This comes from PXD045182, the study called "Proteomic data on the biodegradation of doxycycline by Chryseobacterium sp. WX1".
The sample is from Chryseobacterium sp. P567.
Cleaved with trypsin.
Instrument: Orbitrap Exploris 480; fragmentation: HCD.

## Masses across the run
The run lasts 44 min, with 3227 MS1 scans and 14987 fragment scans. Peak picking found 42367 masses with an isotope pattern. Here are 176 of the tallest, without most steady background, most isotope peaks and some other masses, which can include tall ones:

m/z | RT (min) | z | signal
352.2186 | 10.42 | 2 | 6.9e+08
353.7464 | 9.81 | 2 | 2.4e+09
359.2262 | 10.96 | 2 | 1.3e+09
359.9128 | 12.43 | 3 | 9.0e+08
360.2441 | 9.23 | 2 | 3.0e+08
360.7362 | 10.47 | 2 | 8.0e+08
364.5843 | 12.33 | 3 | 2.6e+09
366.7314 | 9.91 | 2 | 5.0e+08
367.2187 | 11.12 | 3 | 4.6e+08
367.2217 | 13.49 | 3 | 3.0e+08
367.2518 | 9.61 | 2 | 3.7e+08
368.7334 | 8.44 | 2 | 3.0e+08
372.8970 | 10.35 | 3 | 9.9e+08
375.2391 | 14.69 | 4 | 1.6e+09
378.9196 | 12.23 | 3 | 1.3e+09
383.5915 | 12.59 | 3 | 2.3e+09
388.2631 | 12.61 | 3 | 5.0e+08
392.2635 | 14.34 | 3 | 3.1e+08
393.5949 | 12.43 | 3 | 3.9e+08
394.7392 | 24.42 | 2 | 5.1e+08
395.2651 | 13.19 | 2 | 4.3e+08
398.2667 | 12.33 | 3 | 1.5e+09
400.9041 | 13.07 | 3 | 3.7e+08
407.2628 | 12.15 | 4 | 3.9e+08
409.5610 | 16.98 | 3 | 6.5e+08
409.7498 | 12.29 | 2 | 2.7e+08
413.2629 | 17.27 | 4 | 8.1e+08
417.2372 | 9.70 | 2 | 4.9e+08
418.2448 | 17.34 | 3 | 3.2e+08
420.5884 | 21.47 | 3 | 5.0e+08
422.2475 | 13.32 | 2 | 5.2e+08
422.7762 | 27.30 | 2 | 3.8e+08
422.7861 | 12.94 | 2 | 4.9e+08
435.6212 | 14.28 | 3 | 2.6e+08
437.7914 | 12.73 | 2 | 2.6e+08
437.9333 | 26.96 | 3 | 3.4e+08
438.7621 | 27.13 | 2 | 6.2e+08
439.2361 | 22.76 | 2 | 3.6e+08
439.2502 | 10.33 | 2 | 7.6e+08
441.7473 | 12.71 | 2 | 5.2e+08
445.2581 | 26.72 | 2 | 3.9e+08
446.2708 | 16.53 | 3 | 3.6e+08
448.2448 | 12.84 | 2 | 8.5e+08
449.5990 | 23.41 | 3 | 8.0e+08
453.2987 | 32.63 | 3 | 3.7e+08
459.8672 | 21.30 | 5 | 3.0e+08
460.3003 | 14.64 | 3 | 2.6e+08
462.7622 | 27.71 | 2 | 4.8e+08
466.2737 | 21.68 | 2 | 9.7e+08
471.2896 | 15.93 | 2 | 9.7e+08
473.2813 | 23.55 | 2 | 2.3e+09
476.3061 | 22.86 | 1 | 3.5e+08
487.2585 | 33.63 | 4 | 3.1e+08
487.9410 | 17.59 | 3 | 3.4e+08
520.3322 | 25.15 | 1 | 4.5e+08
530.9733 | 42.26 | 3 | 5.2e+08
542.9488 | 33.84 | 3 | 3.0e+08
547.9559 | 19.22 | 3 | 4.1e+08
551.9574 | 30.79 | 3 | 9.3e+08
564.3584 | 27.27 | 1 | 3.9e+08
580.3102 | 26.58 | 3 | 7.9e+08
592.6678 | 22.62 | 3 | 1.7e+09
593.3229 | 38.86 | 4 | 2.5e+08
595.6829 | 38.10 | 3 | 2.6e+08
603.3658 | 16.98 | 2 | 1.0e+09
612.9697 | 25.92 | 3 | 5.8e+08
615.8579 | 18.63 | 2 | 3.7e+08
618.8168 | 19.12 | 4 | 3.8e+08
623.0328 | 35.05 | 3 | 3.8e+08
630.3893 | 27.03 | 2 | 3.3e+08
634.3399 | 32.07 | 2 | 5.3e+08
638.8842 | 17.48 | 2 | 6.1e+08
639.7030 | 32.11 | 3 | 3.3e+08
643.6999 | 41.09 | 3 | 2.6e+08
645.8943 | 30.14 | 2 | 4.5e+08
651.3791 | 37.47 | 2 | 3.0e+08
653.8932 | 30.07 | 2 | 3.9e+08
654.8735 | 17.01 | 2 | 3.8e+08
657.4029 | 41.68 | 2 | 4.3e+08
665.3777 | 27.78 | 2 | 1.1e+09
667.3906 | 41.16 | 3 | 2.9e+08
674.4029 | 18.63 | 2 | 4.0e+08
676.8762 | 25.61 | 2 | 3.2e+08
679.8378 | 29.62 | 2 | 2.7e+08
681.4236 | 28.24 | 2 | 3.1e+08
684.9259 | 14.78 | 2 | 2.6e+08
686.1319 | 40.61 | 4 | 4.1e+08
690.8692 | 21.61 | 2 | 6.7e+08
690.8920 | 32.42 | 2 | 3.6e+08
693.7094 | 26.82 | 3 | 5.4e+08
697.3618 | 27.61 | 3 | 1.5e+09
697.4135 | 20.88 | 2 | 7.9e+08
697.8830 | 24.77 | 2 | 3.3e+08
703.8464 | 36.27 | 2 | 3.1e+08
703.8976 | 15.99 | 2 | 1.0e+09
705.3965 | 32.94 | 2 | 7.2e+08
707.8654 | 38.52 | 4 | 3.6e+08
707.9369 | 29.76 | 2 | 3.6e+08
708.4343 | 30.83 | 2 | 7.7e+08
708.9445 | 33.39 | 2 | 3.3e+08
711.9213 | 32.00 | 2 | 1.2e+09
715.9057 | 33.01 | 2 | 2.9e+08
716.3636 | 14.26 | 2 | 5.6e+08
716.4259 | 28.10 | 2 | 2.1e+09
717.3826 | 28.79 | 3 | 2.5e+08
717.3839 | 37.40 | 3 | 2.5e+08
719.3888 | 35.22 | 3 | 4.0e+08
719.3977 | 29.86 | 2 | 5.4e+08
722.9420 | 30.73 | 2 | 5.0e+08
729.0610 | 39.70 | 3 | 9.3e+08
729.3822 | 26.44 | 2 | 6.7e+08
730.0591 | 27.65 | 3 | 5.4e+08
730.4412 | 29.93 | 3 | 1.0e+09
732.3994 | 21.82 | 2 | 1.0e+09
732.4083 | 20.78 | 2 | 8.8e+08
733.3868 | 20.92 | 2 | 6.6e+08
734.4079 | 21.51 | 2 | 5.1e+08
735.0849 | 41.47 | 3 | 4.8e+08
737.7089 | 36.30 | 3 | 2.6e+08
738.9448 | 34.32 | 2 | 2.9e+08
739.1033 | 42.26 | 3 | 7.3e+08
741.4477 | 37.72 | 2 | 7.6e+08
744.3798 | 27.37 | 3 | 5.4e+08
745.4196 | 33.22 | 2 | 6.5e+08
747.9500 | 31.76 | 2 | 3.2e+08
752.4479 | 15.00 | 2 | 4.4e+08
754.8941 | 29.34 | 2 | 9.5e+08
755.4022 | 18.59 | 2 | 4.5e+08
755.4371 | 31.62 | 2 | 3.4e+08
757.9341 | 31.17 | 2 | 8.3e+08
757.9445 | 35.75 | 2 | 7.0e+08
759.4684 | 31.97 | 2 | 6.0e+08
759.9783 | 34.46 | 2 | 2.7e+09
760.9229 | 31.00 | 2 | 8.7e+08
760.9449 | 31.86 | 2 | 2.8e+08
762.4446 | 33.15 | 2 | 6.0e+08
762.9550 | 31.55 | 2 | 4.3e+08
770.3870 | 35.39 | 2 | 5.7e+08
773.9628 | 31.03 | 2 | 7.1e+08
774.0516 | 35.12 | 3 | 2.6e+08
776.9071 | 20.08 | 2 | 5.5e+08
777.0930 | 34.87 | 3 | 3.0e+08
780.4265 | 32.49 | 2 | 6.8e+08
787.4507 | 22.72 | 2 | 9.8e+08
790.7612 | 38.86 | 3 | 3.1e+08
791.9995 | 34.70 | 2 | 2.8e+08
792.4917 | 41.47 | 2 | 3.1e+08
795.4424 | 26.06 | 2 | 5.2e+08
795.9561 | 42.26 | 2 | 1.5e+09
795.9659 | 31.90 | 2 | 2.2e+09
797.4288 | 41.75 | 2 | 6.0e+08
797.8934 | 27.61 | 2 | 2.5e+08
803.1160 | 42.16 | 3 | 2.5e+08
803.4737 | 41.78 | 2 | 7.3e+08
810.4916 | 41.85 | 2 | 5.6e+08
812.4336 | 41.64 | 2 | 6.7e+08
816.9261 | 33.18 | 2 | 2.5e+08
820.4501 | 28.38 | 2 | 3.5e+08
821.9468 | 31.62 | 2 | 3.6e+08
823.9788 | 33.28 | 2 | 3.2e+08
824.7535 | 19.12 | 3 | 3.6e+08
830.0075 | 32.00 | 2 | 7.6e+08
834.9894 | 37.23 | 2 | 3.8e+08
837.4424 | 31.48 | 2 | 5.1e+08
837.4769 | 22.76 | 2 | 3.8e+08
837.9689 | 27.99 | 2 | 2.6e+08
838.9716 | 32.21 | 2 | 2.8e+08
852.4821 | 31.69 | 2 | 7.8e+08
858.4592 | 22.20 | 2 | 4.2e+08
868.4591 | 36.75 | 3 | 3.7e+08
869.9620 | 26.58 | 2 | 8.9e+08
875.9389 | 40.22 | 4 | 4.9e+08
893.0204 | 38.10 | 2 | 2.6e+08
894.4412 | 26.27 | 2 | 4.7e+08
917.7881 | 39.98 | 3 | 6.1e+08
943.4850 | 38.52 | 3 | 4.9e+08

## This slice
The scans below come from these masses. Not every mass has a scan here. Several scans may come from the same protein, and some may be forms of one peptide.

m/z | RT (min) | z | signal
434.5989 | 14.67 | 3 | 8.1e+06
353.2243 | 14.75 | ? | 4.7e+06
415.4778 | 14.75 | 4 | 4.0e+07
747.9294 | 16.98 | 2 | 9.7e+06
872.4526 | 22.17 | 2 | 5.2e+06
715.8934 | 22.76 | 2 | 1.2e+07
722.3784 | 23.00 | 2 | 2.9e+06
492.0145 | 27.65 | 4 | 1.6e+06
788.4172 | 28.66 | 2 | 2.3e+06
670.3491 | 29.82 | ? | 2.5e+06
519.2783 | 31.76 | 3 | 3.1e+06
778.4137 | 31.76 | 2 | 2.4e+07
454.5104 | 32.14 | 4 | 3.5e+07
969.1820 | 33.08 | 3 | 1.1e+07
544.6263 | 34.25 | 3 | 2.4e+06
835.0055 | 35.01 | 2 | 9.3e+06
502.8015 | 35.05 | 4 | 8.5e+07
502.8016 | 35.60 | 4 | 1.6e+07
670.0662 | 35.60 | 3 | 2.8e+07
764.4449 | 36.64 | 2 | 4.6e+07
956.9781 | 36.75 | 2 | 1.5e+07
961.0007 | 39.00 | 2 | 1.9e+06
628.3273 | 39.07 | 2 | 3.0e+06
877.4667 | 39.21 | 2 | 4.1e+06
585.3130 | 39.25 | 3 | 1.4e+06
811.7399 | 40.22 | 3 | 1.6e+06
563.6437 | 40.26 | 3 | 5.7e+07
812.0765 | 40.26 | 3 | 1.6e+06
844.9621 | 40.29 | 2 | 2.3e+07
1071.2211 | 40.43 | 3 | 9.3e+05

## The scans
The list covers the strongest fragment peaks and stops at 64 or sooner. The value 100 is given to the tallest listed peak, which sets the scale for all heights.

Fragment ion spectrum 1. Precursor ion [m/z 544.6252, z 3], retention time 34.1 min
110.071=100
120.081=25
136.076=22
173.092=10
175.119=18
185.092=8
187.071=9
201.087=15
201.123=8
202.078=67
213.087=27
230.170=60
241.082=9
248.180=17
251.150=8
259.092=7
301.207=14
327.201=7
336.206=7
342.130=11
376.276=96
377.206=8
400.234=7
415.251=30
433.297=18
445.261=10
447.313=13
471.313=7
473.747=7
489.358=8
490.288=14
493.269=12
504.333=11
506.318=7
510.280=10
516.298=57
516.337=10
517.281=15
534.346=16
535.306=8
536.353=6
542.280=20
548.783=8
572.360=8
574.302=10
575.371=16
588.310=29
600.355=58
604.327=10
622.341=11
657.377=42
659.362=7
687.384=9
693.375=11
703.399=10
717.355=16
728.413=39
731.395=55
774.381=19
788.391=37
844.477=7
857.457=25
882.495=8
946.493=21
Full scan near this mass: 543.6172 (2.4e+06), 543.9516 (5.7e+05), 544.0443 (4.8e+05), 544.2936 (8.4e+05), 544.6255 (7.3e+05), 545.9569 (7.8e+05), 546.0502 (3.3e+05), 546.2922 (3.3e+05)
ID: [TMT6plex]-ALGEMIAEGEINR, firm
Annotated peaks: 230.170 intact tag, 600.355 b4, 731.395 b5, 788.391 y7, 588.310 y5, 175.119 y1, 717.355 y6, 301.207 b1, 703.399 a5, 572.360 a4, 844.477 b6, 471.313 b3

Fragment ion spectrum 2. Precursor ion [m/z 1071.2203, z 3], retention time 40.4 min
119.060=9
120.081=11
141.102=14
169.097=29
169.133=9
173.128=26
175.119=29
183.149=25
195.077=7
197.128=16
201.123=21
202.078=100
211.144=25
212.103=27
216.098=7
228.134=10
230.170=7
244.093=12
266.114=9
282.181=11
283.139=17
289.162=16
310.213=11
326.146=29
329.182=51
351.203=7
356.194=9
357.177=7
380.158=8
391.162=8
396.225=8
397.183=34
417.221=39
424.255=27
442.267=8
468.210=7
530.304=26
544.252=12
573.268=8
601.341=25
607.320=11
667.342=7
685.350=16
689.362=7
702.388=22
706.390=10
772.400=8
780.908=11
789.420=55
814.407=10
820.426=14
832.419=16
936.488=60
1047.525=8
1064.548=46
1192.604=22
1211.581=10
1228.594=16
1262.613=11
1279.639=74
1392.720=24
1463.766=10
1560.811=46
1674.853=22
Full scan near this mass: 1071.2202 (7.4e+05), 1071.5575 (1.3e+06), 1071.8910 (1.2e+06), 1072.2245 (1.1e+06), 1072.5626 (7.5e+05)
ID: TVQINEFPNNAPLVNPALSQQFSTAIQNR, firm
Annotated peaks: 1279.639 y11, 936.488 y8, 789.420 y7, 329.182 b3, 1560.811 y14, 1064.548 y9, 417.221 y3, 397.183 PNNA internal, 326.146 PNN internal, 175.119 y1, 169.097 AP internal, 212.103 PN internal, 424.255 b4-H2O, 530.304 y4, 173.128 a2, 601.341 y5, 211.144 PL internal, 183.149 PL-CO internal, 1392.720 y12, 1192.604 y10, 1674.853 y15, 702.388 y6, 201.123 b2, 283.139 NAP internal, 685.350 b6, 1228.594 b11, 289.162 y2, 832.419 b7, 141.102 AP-CO internal, 244.093 NE internal, 607.320 PNNAPL internal, 310.213 PLV internal, 120.081 immonium F, 780.908 y14^2, 282.181 APL internal, 1262.613 y11-NH3, 1463.766 y13, 228.134 VQ internal, 814.407 b7-H2O, 356.194 QIN internal, 1047.525 y9-NH3, 772.400 y7-NH3, 442.267 b4, 396.225 NAPL internal, 391.162 NEF internal, 216.098 SQ internal, 667.342 b6-H2O, 357.177 INE internal

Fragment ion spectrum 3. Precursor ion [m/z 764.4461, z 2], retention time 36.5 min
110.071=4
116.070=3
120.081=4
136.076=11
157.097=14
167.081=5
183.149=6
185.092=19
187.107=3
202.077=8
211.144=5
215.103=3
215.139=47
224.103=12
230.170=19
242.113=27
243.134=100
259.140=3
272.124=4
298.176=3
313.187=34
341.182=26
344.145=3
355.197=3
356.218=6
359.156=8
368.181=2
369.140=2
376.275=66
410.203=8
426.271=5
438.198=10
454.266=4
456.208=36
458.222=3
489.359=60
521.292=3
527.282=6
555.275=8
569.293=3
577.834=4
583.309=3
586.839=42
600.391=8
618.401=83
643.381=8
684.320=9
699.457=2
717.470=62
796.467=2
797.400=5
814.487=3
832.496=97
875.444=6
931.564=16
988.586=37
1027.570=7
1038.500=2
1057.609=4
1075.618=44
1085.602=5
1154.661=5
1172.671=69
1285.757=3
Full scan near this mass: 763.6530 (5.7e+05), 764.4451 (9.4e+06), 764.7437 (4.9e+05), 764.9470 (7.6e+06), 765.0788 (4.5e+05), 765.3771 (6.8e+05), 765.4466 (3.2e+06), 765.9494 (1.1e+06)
ID: LELPSGVDVEIK[TMT6plex], firm
Annotated peaks: 243.134 b2, 832.496 y5, 618.401 y3, 1172.671 y9, 376.275 y1, 717.470 y4, 489.359 y2, 215.139 a2, 1075.618 y8, 586.839 y9^2, 988.586 y7, 456.208 PSGVD internal, 242.113 PSG internal, 341.182 PSGV internal, 185.092 PS internal, 230.170 intact tag, 931.564 y6, 157.097 GV internal, 224.103 PSG-H2O internal, 555.275 PSGVDV internal, 643.381 y10^2, 359.156 SGVD internal, 600.391 y3-H2O, 183.149 LP-CO internal, 356.218 b3, 211.144 LP internal, 167.081 PS-H2O internal, 1154.661 y9-H2O, 577.834 y9-H2O^2, 1057.609 y8-H2O, 272.124 GVD internal, 1285.757 y10, 355.197 LPSG internal, 298.176 LPS internal, 215.103 VD internal, 814.487 y5-H2O, 187.107 VD-CO internal, 344.145 DVE internal, 699.457 y4-H2O

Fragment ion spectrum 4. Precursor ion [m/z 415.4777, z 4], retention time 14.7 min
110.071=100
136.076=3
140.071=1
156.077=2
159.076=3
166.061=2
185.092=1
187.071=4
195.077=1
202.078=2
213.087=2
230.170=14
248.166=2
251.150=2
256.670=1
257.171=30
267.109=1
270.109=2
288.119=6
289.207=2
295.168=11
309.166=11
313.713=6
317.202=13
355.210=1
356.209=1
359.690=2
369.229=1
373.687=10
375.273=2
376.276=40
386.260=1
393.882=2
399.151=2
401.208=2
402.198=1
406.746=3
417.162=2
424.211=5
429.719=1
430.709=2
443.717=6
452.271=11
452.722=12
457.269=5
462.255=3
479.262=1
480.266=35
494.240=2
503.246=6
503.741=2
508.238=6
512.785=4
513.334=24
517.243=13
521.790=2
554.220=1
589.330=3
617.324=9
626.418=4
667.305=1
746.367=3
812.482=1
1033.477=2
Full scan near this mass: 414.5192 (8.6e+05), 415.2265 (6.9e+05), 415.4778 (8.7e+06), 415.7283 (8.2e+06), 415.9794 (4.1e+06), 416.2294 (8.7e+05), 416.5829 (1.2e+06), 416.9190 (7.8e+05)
ID: [TMT6plex]-SYHETGEIHK[TMT6plex], firm
Annotated peaks: 110.071 immonium H, 376.276 y1, 480.266 b2, 257.171 y2^2, 513.334 y2, 230.170 intact tag, 517.243 b7^2, 317.202 b1, 452.722 b6^2, 309.166 b3^2, 452.271 a2, 373.687 b4^2, 617.324 b3, 443.717 b6-H2O^2, 288.119 ETG internal, 508.238 b7-H2O^2, 313.713 y3^2, 424.211 b5^2, 457.269 y6^2, 187.071 GE internal, 512.785 y7-H2O^2, 626.418 y3, 136.076 immonium Y, 159.076 TG internal, 406.746 y5^2, 589.330 a3, 462.255 b2-H2O, 746.367 b4, 521.790 y7^2, 270.109 ETG-H2O internal, 1033.477 b7, 289.207 a1, 393.882 y8^3, 417.162 ETGE internal, 251.150 IH internal, 369.229 y4-H2O^2, 812.482 y5, 267.109 HE internal

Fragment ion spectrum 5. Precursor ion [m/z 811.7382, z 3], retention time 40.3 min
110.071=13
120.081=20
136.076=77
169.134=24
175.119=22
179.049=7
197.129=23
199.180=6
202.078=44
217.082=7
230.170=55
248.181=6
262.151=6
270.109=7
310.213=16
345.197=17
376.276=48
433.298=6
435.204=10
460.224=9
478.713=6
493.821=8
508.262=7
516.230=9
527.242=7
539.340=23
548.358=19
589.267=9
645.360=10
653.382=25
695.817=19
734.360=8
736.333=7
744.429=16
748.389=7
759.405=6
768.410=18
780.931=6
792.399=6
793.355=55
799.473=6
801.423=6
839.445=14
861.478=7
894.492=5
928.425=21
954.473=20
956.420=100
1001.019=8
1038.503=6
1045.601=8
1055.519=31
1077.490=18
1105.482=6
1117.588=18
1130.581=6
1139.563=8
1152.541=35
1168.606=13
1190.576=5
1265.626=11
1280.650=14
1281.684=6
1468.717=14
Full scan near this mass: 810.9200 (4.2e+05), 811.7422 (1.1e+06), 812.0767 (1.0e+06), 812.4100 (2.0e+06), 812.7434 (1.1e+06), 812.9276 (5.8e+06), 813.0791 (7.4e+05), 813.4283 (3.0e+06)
ID: [TMT6plex]-DDEFGYPVLITDADNYK[TMT6plex], good
Annotated peaks: 956.420 b6, 136.076 immonium Y, 230.170 intact tag, 793.355 b5, 376.276 y1, 1152.541 b8, 1055.519 y7, 653.382 y3, 169.134 PV-CO internal, 197.129 PV internal, 539.340 y2, 928.425 a6, 120.081 immonium F, 954.473 y6, 768.410 y4, 345.197 b1, 310.213 PVL internal, 839.445 y5, 1168.606 y8, 1265.626 b9, 460.224 b2, 589.267 b3, 217.082 TD internal, 736.333 b4, 1038.503 y7-NH3, 1281.684 y9

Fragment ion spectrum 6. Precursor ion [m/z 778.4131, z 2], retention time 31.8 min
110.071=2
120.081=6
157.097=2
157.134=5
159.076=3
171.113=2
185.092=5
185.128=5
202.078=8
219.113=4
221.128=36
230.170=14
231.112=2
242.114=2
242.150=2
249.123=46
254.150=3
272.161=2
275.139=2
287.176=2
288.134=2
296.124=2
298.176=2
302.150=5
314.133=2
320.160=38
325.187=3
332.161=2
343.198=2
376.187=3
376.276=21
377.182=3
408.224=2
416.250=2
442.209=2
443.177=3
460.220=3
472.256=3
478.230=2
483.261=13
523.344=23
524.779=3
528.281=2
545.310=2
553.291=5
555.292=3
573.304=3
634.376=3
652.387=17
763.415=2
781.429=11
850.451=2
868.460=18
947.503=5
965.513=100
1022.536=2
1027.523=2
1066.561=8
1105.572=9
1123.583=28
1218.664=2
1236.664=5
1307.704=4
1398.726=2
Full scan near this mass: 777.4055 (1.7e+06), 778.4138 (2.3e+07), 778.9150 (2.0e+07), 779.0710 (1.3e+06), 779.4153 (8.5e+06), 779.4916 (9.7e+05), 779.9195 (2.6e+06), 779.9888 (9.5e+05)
ID: TFALGTPSEEFK[TMT6plex], firm
Annotated peaks: 965.513 y6, 249.123 b2, 320.160 b3, 221.128 a2, 1123.583 y8, 523.344 y2, 376.276 y1, 868.460 y5, 652.387 y3, 230.170 intact tag, 483.261 y6^2, 781.429 y4, 1105.572 y8-H2O, 1066.561 y7, 120.081 immonium F, 553.291 y8-H2O^2, 185.128 AL internal, 947.503 y6-H2O, 157.134 AL-CO internal, 1236.664 y9, 185.092 PS internal, 302.150 b3-H2O, 219.113 FA internal, 1307.704 y10, 443.177 PSEE internal, 159.076 GT internal, 573.304 b6-H2O, 524.779 y7-H2O^2, 634.376 y3-H2O, 472.256 b5-H2O, 254.150 LGT-H2O internal, 157.097 PS-CO internal, 850.451 y5-H2O, 242.150 ALG internal, 296.124 PSE-H2O internal, 272.161 LGT internal, 231.112 b2-H2O, 314.133 PSE internal, 1218.664 y9-H2O, 763.415 y4-H2O, 343.198 ALGT internal, 171.113 LG internal

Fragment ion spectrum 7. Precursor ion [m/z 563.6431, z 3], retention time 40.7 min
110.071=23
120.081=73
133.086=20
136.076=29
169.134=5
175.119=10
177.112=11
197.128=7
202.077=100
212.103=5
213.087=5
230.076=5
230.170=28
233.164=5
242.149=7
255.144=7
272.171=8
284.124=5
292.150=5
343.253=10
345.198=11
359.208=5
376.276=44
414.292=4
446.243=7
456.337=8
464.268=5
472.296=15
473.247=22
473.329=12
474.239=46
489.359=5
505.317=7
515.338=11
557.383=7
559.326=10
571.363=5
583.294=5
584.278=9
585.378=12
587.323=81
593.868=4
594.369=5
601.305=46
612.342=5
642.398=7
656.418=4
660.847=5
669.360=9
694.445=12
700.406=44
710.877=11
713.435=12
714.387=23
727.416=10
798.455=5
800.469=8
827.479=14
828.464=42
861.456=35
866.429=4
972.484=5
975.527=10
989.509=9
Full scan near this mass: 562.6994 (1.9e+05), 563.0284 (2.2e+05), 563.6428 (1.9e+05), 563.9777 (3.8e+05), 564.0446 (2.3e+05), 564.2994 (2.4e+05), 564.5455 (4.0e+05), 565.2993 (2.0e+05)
ID: [TMT6plex]-DEILQFIQNSPR, firm
Annotated peaks: 587.323 b3, 120.081 immonium F, 601.305 y5, 474.239 b2, 700.406 b4, 828.464 b5, 861.456 y7, 230.170 intact tag, 714.387 y6, 473.247 y4, 345.198 b1, 559.326 a3, 975.527 b6, 175.119 y1, 584.278 y5-NH3, 989.509 y8, 800.469 a5, 272.171 y2, 255.144 y2-NH3, 446.243 a2, 242.149 LQ internal, 972.484 y8-NH3, 583.294 y5-H2O, 292.150 y5-H2O^2

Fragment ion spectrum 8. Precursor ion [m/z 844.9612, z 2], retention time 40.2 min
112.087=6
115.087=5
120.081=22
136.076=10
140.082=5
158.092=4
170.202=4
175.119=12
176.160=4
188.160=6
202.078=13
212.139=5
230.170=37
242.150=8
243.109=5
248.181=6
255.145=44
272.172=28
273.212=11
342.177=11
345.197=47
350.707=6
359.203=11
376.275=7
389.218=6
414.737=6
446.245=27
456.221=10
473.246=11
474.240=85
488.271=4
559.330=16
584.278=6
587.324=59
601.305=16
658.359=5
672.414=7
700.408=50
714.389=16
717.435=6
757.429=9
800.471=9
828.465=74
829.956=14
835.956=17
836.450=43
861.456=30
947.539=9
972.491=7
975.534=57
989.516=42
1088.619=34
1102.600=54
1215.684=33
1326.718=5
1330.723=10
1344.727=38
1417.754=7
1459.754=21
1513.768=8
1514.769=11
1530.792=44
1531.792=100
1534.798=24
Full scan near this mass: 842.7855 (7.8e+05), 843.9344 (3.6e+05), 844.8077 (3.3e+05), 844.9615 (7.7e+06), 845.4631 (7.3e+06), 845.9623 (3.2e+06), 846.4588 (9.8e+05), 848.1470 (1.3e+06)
The same neutral mass as scan 7, in a different charge state. Shared peaks include scan 7's b6, y1, y2, y4, y5, y6, y7 and y8.
ID: [TMT6plex]-DEILQFIQNSPR, firm
Annotated peaks: 474.240 b2, 828.465 b5, 587.324 b3, 975.534 b6, 1102.600 y9, 700.408 b4, 345.197 b1, 255.145 y2-NH3, 836.450 p-NH3^2, 989.516 y8, 1344.727 y11, 230.170 intact tag, 1088.619 b7, 1215.684 y10, 861.456 y7, 272.172 y2, 446.245 a2, 120.081 immonium F, 835.956 p-H2O^2, 601.305 y5, 559.330 a3, 714.389 y6, 175.119 y1, 359.203 y3, 473.246 y4, 342.177 y3-NH3, 1330.723 b9, 800.471 a5, 947.539 a6, 242.150 LQ internal, 672.414 a4, 1417.754 b10, 972.491 y8-NH3, 112.087 immonium R-NH3, 389.218 LQF internal, 584.278 y5-NH3, 243.109 QN internal, 1326.718 y11-H2O, 158.092 y1-NH3

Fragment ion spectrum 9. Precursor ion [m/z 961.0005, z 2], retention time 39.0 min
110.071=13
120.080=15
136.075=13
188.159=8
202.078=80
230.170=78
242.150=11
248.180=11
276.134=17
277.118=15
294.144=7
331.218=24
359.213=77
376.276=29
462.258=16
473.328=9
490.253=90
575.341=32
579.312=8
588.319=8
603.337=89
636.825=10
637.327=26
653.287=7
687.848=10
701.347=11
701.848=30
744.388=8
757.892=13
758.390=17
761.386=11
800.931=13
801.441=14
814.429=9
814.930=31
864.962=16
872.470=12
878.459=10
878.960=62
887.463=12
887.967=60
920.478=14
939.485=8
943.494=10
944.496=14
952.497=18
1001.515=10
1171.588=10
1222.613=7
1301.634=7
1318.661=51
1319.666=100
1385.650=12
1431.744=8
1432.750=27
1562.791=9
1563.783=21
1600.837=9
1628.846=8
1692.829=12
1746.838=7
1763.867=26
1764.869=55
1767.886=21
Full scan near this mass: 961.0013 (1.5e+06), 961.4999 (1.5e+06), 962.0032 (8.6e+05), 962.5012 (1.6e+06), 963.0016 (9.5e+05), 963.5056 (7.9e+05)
ID: [TMT6plex]-EMLPTAERDEILQF, firm
Annotated peaks: 490.253 b2, 603.337 b3, 230.170 intact tag, 359.213 b1, 1318.661 y11, 575.341 a3, 331.218 a1, 758.390 b11^2 M+1, 276.134 y2-H2O, 462.258 a2, 277.118 y2-NH3, 120.080 immonium F, 801.441 b5, 920.478 y7, 757.892 b11^2, 872.470 b6, 701.347 b10^2, 878.459 b13^2, 636.825 b9^2, 1001.515 b7, 1562.791 y13, 814.429 b12^2, 1431.744 y12, 579.312 b8^2, 1301.634 y11-NH3, 294.144 y2

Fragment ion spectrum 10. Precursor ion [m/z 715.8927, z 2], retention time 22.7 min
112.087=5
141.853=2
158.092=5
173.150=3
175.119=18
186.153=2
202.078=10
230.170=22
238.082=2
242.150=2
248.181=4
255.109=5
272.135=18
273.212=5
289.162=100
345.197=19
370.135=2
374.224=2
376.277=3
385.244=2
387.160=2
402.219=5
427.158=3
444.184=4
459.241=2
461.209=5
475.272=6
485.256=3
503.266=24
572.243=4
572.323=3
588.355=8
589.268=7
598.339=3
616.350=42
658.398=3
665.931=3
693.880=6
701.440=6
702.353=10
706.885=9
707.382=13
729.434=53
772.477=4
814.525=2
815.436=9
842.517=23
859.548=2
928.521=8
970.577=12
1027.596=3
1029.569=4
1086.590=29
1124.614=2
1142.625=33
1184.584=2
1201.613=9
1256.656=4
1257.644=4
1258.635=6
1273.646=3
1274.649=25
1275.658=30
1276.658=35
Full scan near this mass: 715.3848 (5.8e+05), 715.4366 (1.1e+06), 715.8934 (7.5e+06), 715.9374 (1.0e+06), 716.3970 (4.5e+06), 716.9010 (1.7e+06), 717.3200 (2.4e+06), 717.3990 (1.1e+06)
ID: [TMT6plex]-DGTIIIQGDNR, firm
Annotated peaks: 289.162 y2, 729.434 b5, 616.350 b4, 1142.625 b9, 1086.590 y10, 503.266 b3, 842.517 b6, 230.170 intact tag, 345.197 b1, 272.135 y2-NH3, 175.119 y1, 707.382 p-NH3^2, 970.577 b7, 702.353 y6, 815.436 y7, 706.885 p-H2O^2, 588.355 a4, 928.521 y8, 589.268 y5, 475.272 a3, 701.440 a5, 402.219 b2, 461.209 y4, 158.092 y1-NH3, 112.087 immonium R-NH3, 1029.569 y9, 444.184 y4-NH3, 1256.656 b10, 572.243 y5-NH3, 598.339 b4-H2O, 485.256 b3-H2O, 1027.596 b8, 814.525 a6, 387.160 y3-NH3, 374.224 a2, 242.150 IQ internal, 385.244 GTII internal, 1124.614 b9-H2O

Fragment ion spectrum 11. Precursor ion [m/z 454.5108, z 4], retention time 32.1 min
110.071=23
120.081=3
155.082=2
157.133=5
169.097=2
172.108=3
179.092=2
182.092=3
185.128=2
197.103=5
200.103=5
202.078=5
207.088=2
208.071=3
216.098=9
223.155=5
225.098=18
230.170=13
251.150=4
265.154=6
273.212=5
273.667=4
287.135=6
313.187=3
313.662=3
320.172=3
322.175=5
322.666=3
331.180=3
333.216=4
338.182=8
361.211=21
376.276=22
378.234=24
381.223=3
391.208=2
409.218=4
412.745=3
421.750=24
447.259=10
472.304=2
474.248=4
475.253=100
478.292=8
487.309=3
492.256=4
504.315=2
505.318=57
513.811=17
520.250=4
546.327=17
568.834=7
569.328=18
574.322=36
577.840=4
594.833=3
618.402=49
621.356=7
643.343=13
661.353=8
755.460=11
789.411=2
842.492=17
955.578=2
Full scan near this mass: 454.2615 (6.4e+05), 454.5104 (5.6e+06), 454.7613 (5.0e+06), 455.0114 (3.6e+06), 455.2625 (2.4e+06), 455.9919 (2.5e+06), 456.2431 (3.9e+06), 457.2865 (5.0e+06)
ID: [TMT6plex]-MNVSQAISHIEK[TMT6plex], firm
Annotated peaks: 475.253 b2, 505.318 y2, 618.402 y3, 574.322 b3, 421.750 y5^2, 378.234 y4^2, 110.071 immonium H, 376.276 y1, 361.211 b1, 569.328 y8-NH3^2, 225.098 SH internal, 546.327 a3, 842.492 y5, 513.811 y7^2, 230.170 intact tag, 643.343 b4-H2O, 755.460 y4, 447.259 a2, 216.098 SQ internal, 478.292 y6^2, 338.182 ISH internal, 661.353 b4, 621.356 y9^2, 568.834 y8-H2O^2, 287.135 SQA internal, 223.155 HI-CO internal, 197.103 SH-CO internal, 157.133 AI-CO internal, 200.103 QA internal, 333.216 a1, 251.150 HI internal, 409.218 AISH internal, 577.840 y8^2, 487.309 y2-H2O, 412.745 y5-H2O^2, 320.172 ISH-H2O internal, 172.108 QA-CO internal, 313.187 QAI internal, 185.128 AI internal, 955.578 y6, 207.088 SH-H2O internal, 789.411 b5

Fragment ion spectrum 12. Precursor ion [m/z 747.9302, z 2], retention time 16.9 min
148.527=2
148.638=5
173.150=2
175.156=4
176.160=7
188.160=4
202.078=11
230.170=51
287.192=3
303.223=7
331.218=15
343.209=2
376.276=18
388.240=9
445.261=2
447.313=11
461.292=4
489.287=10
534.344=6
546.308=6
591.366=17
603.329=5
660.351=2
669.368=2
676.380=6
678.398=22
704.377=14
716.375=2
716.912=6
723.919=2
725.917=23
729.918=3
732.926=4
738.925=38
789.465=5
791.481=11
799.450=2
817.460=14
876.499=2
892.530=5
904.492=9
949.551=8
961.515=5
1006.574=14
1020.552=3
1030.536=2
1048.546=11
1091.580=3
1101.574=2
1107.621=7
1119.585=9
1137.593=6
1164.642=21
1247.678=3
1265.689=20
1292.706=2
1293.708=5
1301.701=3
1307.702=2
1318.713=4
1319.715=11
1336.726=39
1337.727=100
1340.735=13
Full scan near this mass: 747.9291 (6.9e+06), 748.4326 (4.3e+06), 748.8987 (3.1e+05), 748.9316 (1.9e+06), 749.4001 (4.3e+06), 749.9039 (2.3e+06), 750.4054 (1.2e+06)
ID: [TMT6plex]-TGTGGTLSGSAK[TMT6plex], firm
Annotated peaks: 230.170 intact tag, 738.925 p-H2O^2, 678.398 y5, 1164.642 y11, 376.276 y1, 591.366 y4, 331.218 b1, 1006.574 y9, 704.377 b6, 817.460 b7, 791.481 y6, 447.313 y2, 1048.546 b10, 489.287 b3, 904.492 b8, 1119.585 b11, 388.240 b2, 949.551 y8, 1107.621 y10, 303.223 a1, 534.344 y3, 676.380 a6, 546.308 b4, 961.515 b9, 789.465 a7, 603.329 b5, 892.530 y7, 461.292 a3, 1020.552 a10, 1030.536 b10-H2O, 876.499 a8, 799.450 b7-H2O, 1101.574 b11-H2O

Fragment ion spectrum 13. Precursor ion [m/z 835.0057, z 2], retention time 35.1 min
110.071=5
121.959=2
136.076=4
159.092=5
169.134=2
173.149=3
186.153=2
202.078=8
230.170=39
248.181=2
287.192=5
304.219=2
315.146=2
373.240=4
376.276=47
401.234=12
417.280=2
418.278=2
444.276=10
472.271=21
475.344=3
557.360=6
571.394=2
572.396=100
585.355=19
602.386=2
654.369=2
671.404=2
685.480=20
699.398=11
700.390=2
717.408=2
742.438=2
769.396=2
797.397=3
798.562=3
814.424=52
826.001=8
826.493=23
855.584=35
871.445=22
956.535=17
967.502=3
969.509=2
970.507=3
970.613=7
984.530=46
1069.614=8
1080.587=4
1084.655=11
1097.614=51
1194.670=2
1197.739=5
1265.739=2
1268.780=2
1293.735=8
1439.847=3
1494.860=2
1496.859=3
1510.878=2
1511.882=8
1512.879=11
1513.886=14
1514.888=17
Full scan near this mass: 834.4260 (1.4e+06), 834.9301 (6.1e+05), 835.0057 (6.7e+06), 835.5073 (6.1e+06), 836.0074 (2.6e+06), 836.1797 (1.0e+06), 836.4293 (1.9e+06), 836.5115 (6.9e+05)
ID: [TMT6plex]-GNALNN[Deamidated]GLLPVK[TMT6plex], firm
Annotated peaks: 572.396 y3, 814.424 b6, 1097.614 b9, 376.276 y1, 984.530 b8, 230.170 intact tag, 855.584 y6, 826.493 p-NH3^2, 871.445 b7, 472.271 b3, 685.480 y4, 585.355 b4, 956.535 a8, 401.234 b2, 1084.655 y8, 699.398 b5, 444.276 a3, 826.001 p-H2O^2, 1069.614 a9, 1293.735 b11, 970.613 y7, 557.360 a4, 287.192 b1, 1197.739 y9, 1080.587 b9-NH3, 373.240 a2, 967.502 b8-NH3, 475.344 y2, 797.397 b6-NH3, 798.562 y5, 1268.780 y10, 671.404 a5, 1265.739 a11, 1194.670 b10

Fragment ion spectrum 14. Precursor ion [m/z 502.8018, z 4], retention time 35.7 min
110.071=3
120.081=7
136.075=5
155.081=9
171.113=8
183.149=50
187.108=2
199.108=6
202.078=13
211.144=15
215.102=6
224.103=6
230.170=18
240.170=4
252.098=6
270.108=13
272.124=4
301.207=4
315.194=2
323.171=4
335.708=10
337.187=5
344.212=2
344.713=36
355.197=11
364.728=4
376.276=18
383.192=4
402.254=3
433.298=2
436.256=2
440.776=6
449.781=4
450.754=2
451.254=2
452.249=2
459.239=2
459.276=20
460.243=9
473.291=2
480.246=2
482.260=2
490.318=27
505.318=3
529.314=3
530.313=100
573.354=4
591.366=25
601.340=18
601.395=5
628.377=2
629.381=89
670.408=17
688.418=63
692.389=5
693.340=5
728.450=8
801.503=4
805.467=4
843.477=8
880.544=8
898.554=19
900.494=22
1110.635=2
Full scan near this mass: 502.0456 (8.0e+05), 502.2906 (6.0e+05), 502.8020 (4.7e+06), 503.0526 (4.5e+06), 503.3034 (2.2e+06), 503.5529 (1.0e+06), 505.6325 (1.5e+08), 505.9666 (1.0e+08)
ID: [TMT6plex]-ATGAVVN[Deamidated]GPIPLPTNK[TMT6plex], firm
Annotated peaks: 530.313 b4, 629.381 b5, 688.418 y4, 183.149 PI-CO internal, 344.713 y4^2, 490.318 y2, 591.366 y3, 900.494 b8, 459.276 b3, 898.554 y6, 230.170 intact tag, 376.276 y1, 670.408 y4-H2O, 211.144 PI internal, 270.108 N[Deamidated]GP internal, 335.708 y4-H2O^2, 155.081 GP internal, 171.113 AV internal, 728.450 b6, 880.544 y6-H2O, 843.477 b7, 215.102 VN[Deamidated] internal, 199.108 PT internal, 440.776 y6-H2O^2, 383.192 N[Deamidated]GPI internal, 449.781 y6^2, 301.207 b1, 573.354 y3-H2O, 272.124 VN[Deamidated]G internal, 801.503 y5, 402.254 b2, 1110.635 b10, 473.291 y2-NH3, 187.108 VN[Deamidated]-CO internal

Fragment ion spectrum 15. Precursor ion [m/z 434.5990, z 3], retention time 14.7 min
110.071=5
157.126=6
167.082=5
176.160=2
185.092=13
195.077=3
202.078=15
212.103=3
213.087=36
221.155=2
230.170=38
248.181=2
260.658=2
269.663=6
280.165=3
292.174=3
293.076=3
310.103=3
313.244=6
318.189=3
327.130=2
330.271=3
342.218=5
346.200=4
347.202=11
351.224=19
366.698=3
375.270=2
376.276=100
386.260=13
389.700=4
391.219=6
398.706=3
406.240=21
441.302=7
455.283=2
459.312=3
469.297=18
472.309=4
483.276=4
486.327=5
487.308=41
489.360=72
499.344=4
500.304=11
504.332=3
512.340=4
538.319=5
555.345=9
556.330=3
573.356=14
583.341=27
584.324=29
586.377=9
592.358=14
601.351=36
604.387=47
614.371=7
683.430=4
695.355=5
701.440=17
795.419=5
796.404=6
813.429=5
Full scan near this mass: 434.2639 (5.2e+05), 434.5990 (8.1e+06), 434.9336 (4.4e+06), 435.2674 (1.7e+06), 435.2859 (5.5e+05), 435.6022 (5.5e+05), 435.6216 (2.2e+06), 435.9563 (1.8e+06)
ID: EK[TMT6plex]NPDIK[TMT6plex], firm
Annotated peaks: 376.276 y1, 489.360 y2, 604.387 y3, 487.308 b2, 230.170 intact tag, 601.351 b3, 213.087 PD internal, 584.324 b3-NH3, 583.341 b3-H2O, 351.224 y4^2, 469.297 b2-H2O, 701.440 y4, 573.356 a3, 185.092 PD-CO internal, 586.377 y3-H2O, 796.404 b5-NH3, 342.218 y4-H2O^2, 795.419 b5-H2O, 813.429 b5, 472.309 K[TMT6plex]N internal, 683.430 y4-H2O, 292.174 b3-H2O^2, 459.312 a2, 398.706 b5-NH3^2, 212.103 NP internal, 327.130 NPD internal

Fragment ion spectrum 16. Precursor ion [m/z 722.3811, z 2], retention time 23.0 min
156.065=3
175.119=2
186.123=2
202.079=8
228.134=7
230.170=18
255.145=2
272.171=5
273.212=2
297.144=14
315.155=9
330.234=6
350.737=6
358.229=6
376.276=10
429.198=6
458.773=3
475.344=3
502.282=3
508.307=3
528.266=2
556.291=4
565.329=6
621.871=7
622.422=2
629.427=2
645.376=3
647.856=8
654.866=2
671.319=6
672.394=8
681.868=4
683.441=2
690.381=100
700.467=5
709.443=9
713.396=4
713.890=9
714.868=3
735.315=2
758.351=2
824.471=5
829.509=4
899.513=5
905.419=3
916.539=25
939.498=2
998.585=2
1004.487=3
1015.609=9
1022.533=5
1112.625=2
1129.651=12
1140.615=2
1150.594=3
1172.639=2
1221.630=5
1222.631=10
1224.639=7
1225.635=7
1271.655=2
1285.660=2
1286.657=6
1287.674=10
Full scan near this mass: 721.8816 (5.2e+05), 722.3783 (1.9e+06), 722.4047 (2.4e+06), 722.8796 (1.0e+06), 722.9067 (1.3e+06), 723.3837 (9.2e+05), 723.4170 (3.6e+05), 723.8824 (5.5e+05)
ID: [TMT6plex]-QM[Oxidation]DDSFVK[TMT6plex], good
Annotated peaks: 690.381 p-CH4SO^2, 230.170 intact tag, 376.276 y1, 709.443 y4, 358.229 b1, 671.319 b4-CH4SO, 330.234 a1, 1022.533 y7-CH4SO, 824.471 y5, 556.291 b3-CH4SO, 905.419 b6-CH4SO, 1004.487 b7-CH4SO, 475.344 y2, 939.498 y6, 735.315 b4, 758.351 b5-CH4SO

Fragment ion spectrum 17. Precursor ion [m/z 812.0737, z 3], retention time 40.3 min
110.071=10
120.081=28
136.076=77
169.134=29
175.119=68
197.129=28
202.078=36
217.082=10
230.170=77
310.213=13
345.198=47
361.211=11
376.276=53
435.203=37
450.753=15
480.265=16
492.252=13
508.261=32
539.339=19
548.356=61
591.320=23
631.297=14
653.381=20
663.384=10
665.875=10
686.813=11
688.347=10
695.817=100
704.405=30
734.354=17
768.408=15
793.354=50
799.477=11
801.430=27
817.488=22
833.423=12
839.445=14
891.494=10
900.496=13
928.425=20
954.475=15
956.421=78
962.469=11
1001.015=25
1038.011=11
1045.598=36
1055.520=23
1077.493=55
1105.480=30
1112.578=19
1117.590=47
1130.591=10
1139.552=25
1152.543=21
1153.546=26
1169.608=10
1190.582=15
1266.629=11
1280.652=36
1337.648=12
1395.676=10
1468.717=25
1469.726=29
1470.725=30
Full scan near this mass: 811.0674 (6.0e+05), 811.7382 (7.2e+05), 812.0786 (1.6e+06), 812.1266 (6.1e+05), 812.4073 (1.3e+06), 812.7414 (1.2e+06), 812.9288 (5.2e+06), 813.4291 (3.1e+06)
ID: [TMT6plex]-DDEFGYPVLITDADNYK[TMT6plex] at M+1, good
Annotated peaks: 956.421 b6, 230.170 intact tag, 136.076 immonium Y, 376.276 y1, 793.354 b5, 345.198 b1, 120.081 immonium F, 1153.546 b8 M+1, 1055.520 y7, 1152.543 b8, 653.381 y3, 928.425 a6, 539.339 y2, 768.408 y4, 954.475 y6, 839.445 y5, 310.213 PVL internal

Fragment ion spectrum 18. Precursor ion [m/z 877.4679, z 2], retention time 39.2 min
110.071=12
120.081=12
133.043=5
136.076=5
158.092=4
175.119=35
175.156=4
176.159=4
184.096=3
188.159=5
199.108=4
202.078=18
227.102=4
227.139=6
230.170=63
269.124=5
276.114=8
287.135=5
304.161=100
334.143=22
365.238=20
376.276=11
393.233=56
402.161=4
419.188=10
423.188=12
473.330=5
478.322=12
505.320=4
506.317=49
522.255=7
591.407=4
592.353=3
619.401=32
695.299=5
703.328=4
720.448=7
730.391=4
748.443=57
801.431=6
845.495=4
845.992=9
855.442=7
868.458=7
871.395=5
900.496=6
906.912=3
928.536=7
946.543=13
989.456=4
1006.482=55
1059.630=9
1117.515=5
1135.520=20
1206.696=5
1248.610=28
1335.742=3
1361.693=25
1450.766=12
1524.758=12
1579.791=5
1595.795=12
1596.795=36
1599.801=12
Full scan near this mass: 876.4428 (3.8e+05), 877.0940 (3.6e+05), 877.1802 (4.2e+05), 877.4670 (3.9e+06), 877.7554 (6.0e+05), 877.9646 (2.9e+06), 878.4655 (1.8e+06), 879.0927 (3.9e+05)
ID: [TMT6plex]-YIIEPTIFEDER, firm
Annotated peaks: 304.161 y2, 230.170 intact tag, 748.443 b4, 393.233 b1, 1006.482 y8, 506.317 b2, 175.119 y1, 619.401 b3, 1248.610 y10, 1361.693 y11, 1135.520 y9, 365.238 a1, 946.543 b6, 120.081 immonium F, 1450.766 b10, 478.322 a2, 419.188 y3, 1059.630 b7, 928.536 b6-H2O, 720.448 a4, 868.458 p-H2O^2, 136.076 immonium Y, 1117.515 y9-H2O, 287.135 y2-NH3, 695.299 y5, 1206.696 b8, 845.495 b5, 158.092 y1-NH3, 227.102 EP internal, 591.407 a3, 703.328 PTIFED internal, 199.108 PT internal, 989.456 y8-NH3, 402.161 y3-NH3, 1335.742 b9

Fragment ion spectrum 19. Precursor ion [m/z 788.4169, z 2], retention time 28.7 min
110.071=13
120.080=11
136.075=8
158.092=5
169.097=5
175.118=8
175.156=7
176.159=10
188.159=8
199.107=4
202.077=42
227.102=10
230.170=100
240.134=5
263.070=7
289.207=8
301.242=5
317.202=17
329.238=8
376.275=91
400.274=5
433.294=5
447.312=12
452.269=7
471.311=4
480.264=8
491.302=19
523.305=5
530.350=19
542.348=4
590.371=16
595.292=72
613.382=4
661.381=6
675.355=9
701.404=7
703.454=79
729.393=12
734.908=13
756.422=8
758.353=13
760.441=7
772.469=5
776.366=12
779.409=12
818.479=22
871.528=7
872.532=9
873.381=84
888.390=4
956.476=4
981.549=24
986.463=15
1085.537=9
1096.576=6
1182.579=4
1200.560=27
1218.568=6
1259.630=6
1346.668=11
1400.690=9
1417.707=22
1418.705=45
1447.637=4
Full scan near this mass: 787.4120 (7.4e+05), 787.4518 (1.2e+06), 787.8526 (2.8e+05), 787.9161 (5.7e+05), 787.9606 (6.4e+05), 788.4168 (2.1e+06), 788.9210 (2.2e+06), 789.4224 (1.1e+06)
ID: [TMT6plex]-SYDYN[Deamidated]LVDK[TMT6plex], firm
Annotated peaks: 230.170 intact tag, 376.275 y1, 873.381 b5, 703.454 y4, 595.292 b3, 1200.560 b8, 981.549 y6, 818.479 y5, 491.302 y2, 317.202 b1, 590.371 y3, 986.463 b6, 758.353 b4, 779.409 p-H2O^2, 1085.537 b7, 480.264 b2, 289.207 a1, 136.075 immonium Y, 452.269 a2, 1096.576 y7, 1259.630 y8

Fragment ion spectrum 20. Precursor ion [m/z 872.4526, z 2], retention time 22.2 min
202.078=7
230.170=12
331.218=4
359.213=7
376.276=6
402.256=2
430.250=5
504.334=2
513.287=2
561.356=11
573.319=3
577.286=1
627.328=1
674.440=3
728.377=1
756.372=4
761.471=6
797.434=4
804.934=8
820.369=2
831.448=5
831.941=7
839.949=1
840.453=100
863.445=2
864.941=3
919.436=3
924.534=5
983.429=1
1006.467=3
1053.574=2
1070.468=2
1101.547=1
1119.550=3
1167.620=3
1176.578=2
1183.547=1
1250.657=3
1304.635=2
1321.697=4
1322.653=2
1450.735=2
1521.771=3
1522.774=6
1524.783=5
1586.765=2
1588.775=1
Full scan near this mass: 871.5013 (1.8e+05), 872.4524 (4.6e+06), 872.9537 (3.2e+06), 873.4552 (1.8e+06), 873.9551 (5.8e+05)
ID: [TMT6plex]-EAM[Oxidation]NEYSIGQK[TMT6plex], firm
Annotated peaks: 840.453 p-CH4SO^2, 230.170 intact tag, 561.356 y3, 359.213 b1, 376.276 y1, 761.471 y5, 924.534 y6, 430.250 b2, 756.372 b5-CH4SO, 331.218 a1, 1321.697 y10-CH4SO, 1006.467 b7-CH4SO, 674.440 y4, 1167.620 y8, 1250.657 y9-CH4SO, 919.436 b6-CH4SO, 1119.550 b8-CH4SO, 863.445 p-H2O^2, 513.287 b3-CH4SO, 1304.635 b10-CH4SO, 504.334 y2, 1053.574 y7, 820.369 b5, 1070.468 b7, 402.256 a2, 1176.578 b9-CH4SO, 627.328 b4-CH4SO, 1183.547 b8, 983.429 b6, 577.286 b3

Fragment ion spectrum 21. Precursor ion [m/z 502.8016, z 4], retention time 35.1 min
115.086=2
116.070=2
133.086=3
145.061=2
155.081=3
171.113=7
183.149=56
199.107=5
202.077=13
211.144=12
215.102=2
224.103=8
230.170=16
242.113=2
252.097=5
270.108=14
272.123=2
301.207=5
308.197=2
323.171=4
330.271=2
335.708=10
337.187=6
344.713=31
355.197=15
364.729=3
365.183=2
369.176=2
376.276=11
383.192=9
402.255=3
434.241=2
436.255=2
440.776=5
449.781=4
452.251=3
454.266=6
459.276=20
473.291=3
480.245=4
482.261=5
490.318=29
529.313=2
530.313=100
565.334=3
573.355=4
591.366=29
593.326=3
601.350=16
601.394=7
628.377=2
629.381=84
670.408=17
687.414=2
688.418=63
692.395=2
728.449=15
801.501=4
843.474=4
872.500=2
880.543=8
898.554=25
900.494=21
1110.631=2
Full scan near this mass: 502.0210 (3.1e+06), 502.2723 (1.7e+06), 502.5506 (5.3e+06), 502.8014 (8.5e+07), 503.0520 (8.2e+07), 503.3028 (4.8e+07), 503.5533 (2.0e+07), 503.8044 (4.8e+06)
The same precursor as scan 14. The peaks in common include that scan's y1, y2, y3, y4, y4^2, y5, y6 and y6^2.
ID: [TMT6plex]-ATGAVVN[Deamidated]GPIPLPTNK[TMT6plex], firm
Annotated peaks: 530.313 b4, 629.381 b5, 688.418 y4, 183.149 PI-CO internal, 344.713 y4^2, 490.318 y2, 591.366 y3, 898.554 y6, 900.494 b8, 459.276 b3, 670.408 y4-H2O, 230.170 intact tag, 728.449 b6, 270.108 N[Deamidated]GP internal, 211.144 PI internal, 376.276 y1, 335.708 y4-H2O^2, 383.192 N[Deamidated]GPI internal, 880.543 y6-H2O, 171.113 AV internal, 199.107 PT internal, 440.776 y6-H2O^2, 301.207 b1, 449.781 y6^2, 801.501 y5, 843.474 b7, 573.355 y3-H2O, 155.081 GP internal, 473.291 y2-NH3, 402.255 b2, 1110.631 b10, 215.102 VN[Deamidated] internal, 308.197 PIP internal, 872.500 a8, 272.123 VN[Deamidated]G internal, 369.176 VN[Deamidated]GP internal

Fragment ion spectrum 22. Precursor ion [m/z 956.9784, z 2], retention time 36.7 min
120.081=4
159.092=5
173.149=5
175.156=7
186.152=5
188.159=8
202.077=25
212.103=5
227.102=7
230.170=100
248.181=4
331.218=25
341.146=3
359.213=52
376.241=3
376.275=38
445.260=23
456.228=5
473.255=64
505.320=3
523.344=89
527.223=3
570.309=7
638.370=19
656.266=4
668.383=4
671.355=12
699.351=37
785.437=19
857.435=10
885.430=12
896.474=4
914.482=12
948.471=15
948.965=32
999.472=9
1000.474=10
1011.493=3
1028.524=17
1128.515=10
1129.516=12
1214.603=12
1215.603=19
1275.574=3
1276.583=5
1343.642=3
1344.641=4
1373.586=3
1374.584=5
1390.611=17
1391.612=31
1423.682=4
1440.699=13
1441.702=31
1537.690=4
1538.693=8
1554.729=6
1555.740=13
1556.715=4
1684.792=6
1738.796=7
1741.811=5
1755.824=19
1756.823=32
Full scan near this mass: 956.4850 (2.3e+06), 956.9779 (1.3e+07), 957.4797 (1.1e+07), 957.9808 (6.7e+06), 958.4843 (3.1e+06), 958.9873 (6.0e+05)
ID: no confident match

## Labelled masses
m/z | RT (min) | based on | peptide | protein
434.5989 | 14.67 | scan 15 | EK[TMT6plex]NPDIK[TMT6plex] | Cysteine synthase family protein (A0A5R9PUW2)
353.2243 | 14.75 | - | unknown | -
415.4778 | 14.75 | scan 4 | [TMT6plex]-SYHETGEIHK[TMT6plex] | Cysteine synthase family protein (A0A5R9PUW2)
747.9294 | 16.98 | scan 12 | [TMT6plex]-TGTGGTLSGSAK[TMT6plex] | Cysteine synthase family protein (A0A5R9PUW2)
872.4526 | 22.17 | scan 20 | [TMT6plex]-EAM[Oxidation]NEYSIGQK[TMT6plex] | Aminopeptidase P family protein (A0A411DIP1)
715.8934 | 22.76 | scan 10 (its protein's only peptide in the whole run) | [TMT6plex]-DGTIIIQGDNR | Translation initiation factor (A0AAD0YSH2) (rests on one peptide)
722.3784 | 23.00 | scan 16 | [TMT6plex]-QM[Oxidation]DDSFVK[TMT6plex] | Aminopeptidase P family protein (A0A411DIP1)
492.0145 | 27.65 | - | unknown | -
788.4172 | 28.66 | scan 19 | [TMT6plex]-SYDYN[Deamidated]LVDK[TMT6plex] | rpsJ
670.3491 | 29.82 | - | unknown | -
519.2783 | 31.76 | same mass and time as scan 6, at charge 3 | TFALGTPSEEFK[TMT6plex] | Aminopeptidase P family protein (A0A411DIP1)
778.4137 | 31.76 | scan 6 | TFALGTPSEEFK[TMT6plex] | Aminopeptidase P family protein (A0A411DIP1)
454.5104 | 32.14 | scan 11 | [TMT6plex]-MNVSQAISHIEK[TMT6plex] | Acyl-ACP--UDP-N-acetylglucosamine O-acyltransferase (A0A0N0ZTQ8)
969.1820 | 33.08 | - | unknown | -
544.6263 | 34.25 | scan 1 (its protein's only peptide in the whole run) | [TMT6plex]-ALGEMIAEGEINR | PLP-dependent aminotransferase family protein (A0A411DMJ8) (rests on one peptide)
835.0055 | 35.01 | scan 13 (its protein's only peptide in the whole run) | [TMT6plex]-GNALNN[Deamidated]GLLPVK[TMT6plex] | leuD (rests on one peptide)
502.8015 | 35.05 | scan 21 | [TMT6plex]-ATGAVVN[Deamidated]GPIPLPTNK[TMT6plex] | rpsJ
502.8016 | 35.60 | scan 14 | [TMT6plex]-ATGAVVN[Deamidated]GPIPLPTNK[TMT6plex] | rpsJ
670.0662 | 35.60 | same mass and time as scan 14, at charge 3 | [TMT6plex]-ATGAVVN[Deamidated]GPIPLPTNK[TMT6plex] | rpsJ
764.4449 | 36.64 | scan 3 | LELPSGVDVEIK[TMT6plex] | rpsJ
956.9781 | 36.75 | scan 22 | unknown | -
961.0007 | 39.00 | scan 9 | [TMT6plex]-EMLPTAERDEILQF | Acyl-ACP--UDP-N-acetylglucosamine O-acyltransferase (A0A0N0ZTQ8)
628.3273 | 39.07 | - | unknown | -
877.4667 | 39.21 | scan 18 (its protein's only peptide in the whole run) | [TMT6plex]-YIIEPTIFEDER | rfbC (rests on one peptide)
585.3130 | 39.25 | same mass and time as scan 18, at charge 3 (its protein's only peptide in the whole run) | [TMT6plex]-YIIEPTIFEDER | rfbC (rests on one peptide)
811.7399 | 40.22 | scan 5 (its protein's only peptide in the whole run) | [TMT6plex]-DDEFGYPVLITDADNYK[TMT6plex] | Polyketide cyclase (A0A0N0IVR5) (rests on one peptide)
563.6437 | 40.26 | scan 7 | [TMT6plex]-DEILQFIQNSPR | Acyl-ACP--UDP-N-acetylglucosamine O-acyltransferase (A0A0N0ZTQ8)
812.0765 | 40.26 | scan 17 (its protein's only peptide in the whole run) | [TMT6plex]-DDEFGYPVLITDADNYK[TMT6plex] at M+1 | Polyketide cyclase (A0A0N0IVR5) (rests on one peptide)
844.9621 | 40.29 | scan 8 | [TMT6plex]-DEILQFIQNSPR | Acyl-ACP--UDP-N-acetylglucosamine O-acyltransferase (A0A0N0ZTQ8)
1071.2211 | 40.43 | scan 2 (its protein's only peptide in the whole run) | TVQINEFPNNAPLVNPALSQQFSTAIQNR | Lipopolysaccharide-assembly (A0A411DU19) (rests on one peptide)

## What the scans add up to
- Scans 3, 14, 19 and 21: 3 peptides of Small ribosomal subunit protein uS10 (rpsJ, A0A0N0ZUR8, Chryseobacterium indologenes). These scans cover residues 11-19, 30-45 and 89-100 of its 101 residues.
- Scans 4, 12 and 15: 3 peptides of Cysteine synthase family protein (EG352_03955, A0A5R9PUW2, Chryseobacterium indologenes). These scans cover residues 181-192, 196-202 and 215-224 of its 345 residues.
- Scans 6, 16 and 20: 3 peptides of Aminopeptidase P family protein (EU348_03315, A0A411DIP1, Chryseobacterium indologenes). These scans cover residues 240-247, 333-343 and 408-419 of its 589 residues.
- Scans 7, 8, 9 and 11: 3 peptides of Acyl-ACP--UDP-N-acetylglucosamine O-acyltransferase (AOB46_17845, A0A0N0ZTQ8, Chryseobacterium indologenes). These scans cover residues 220-251 of its 264 residues.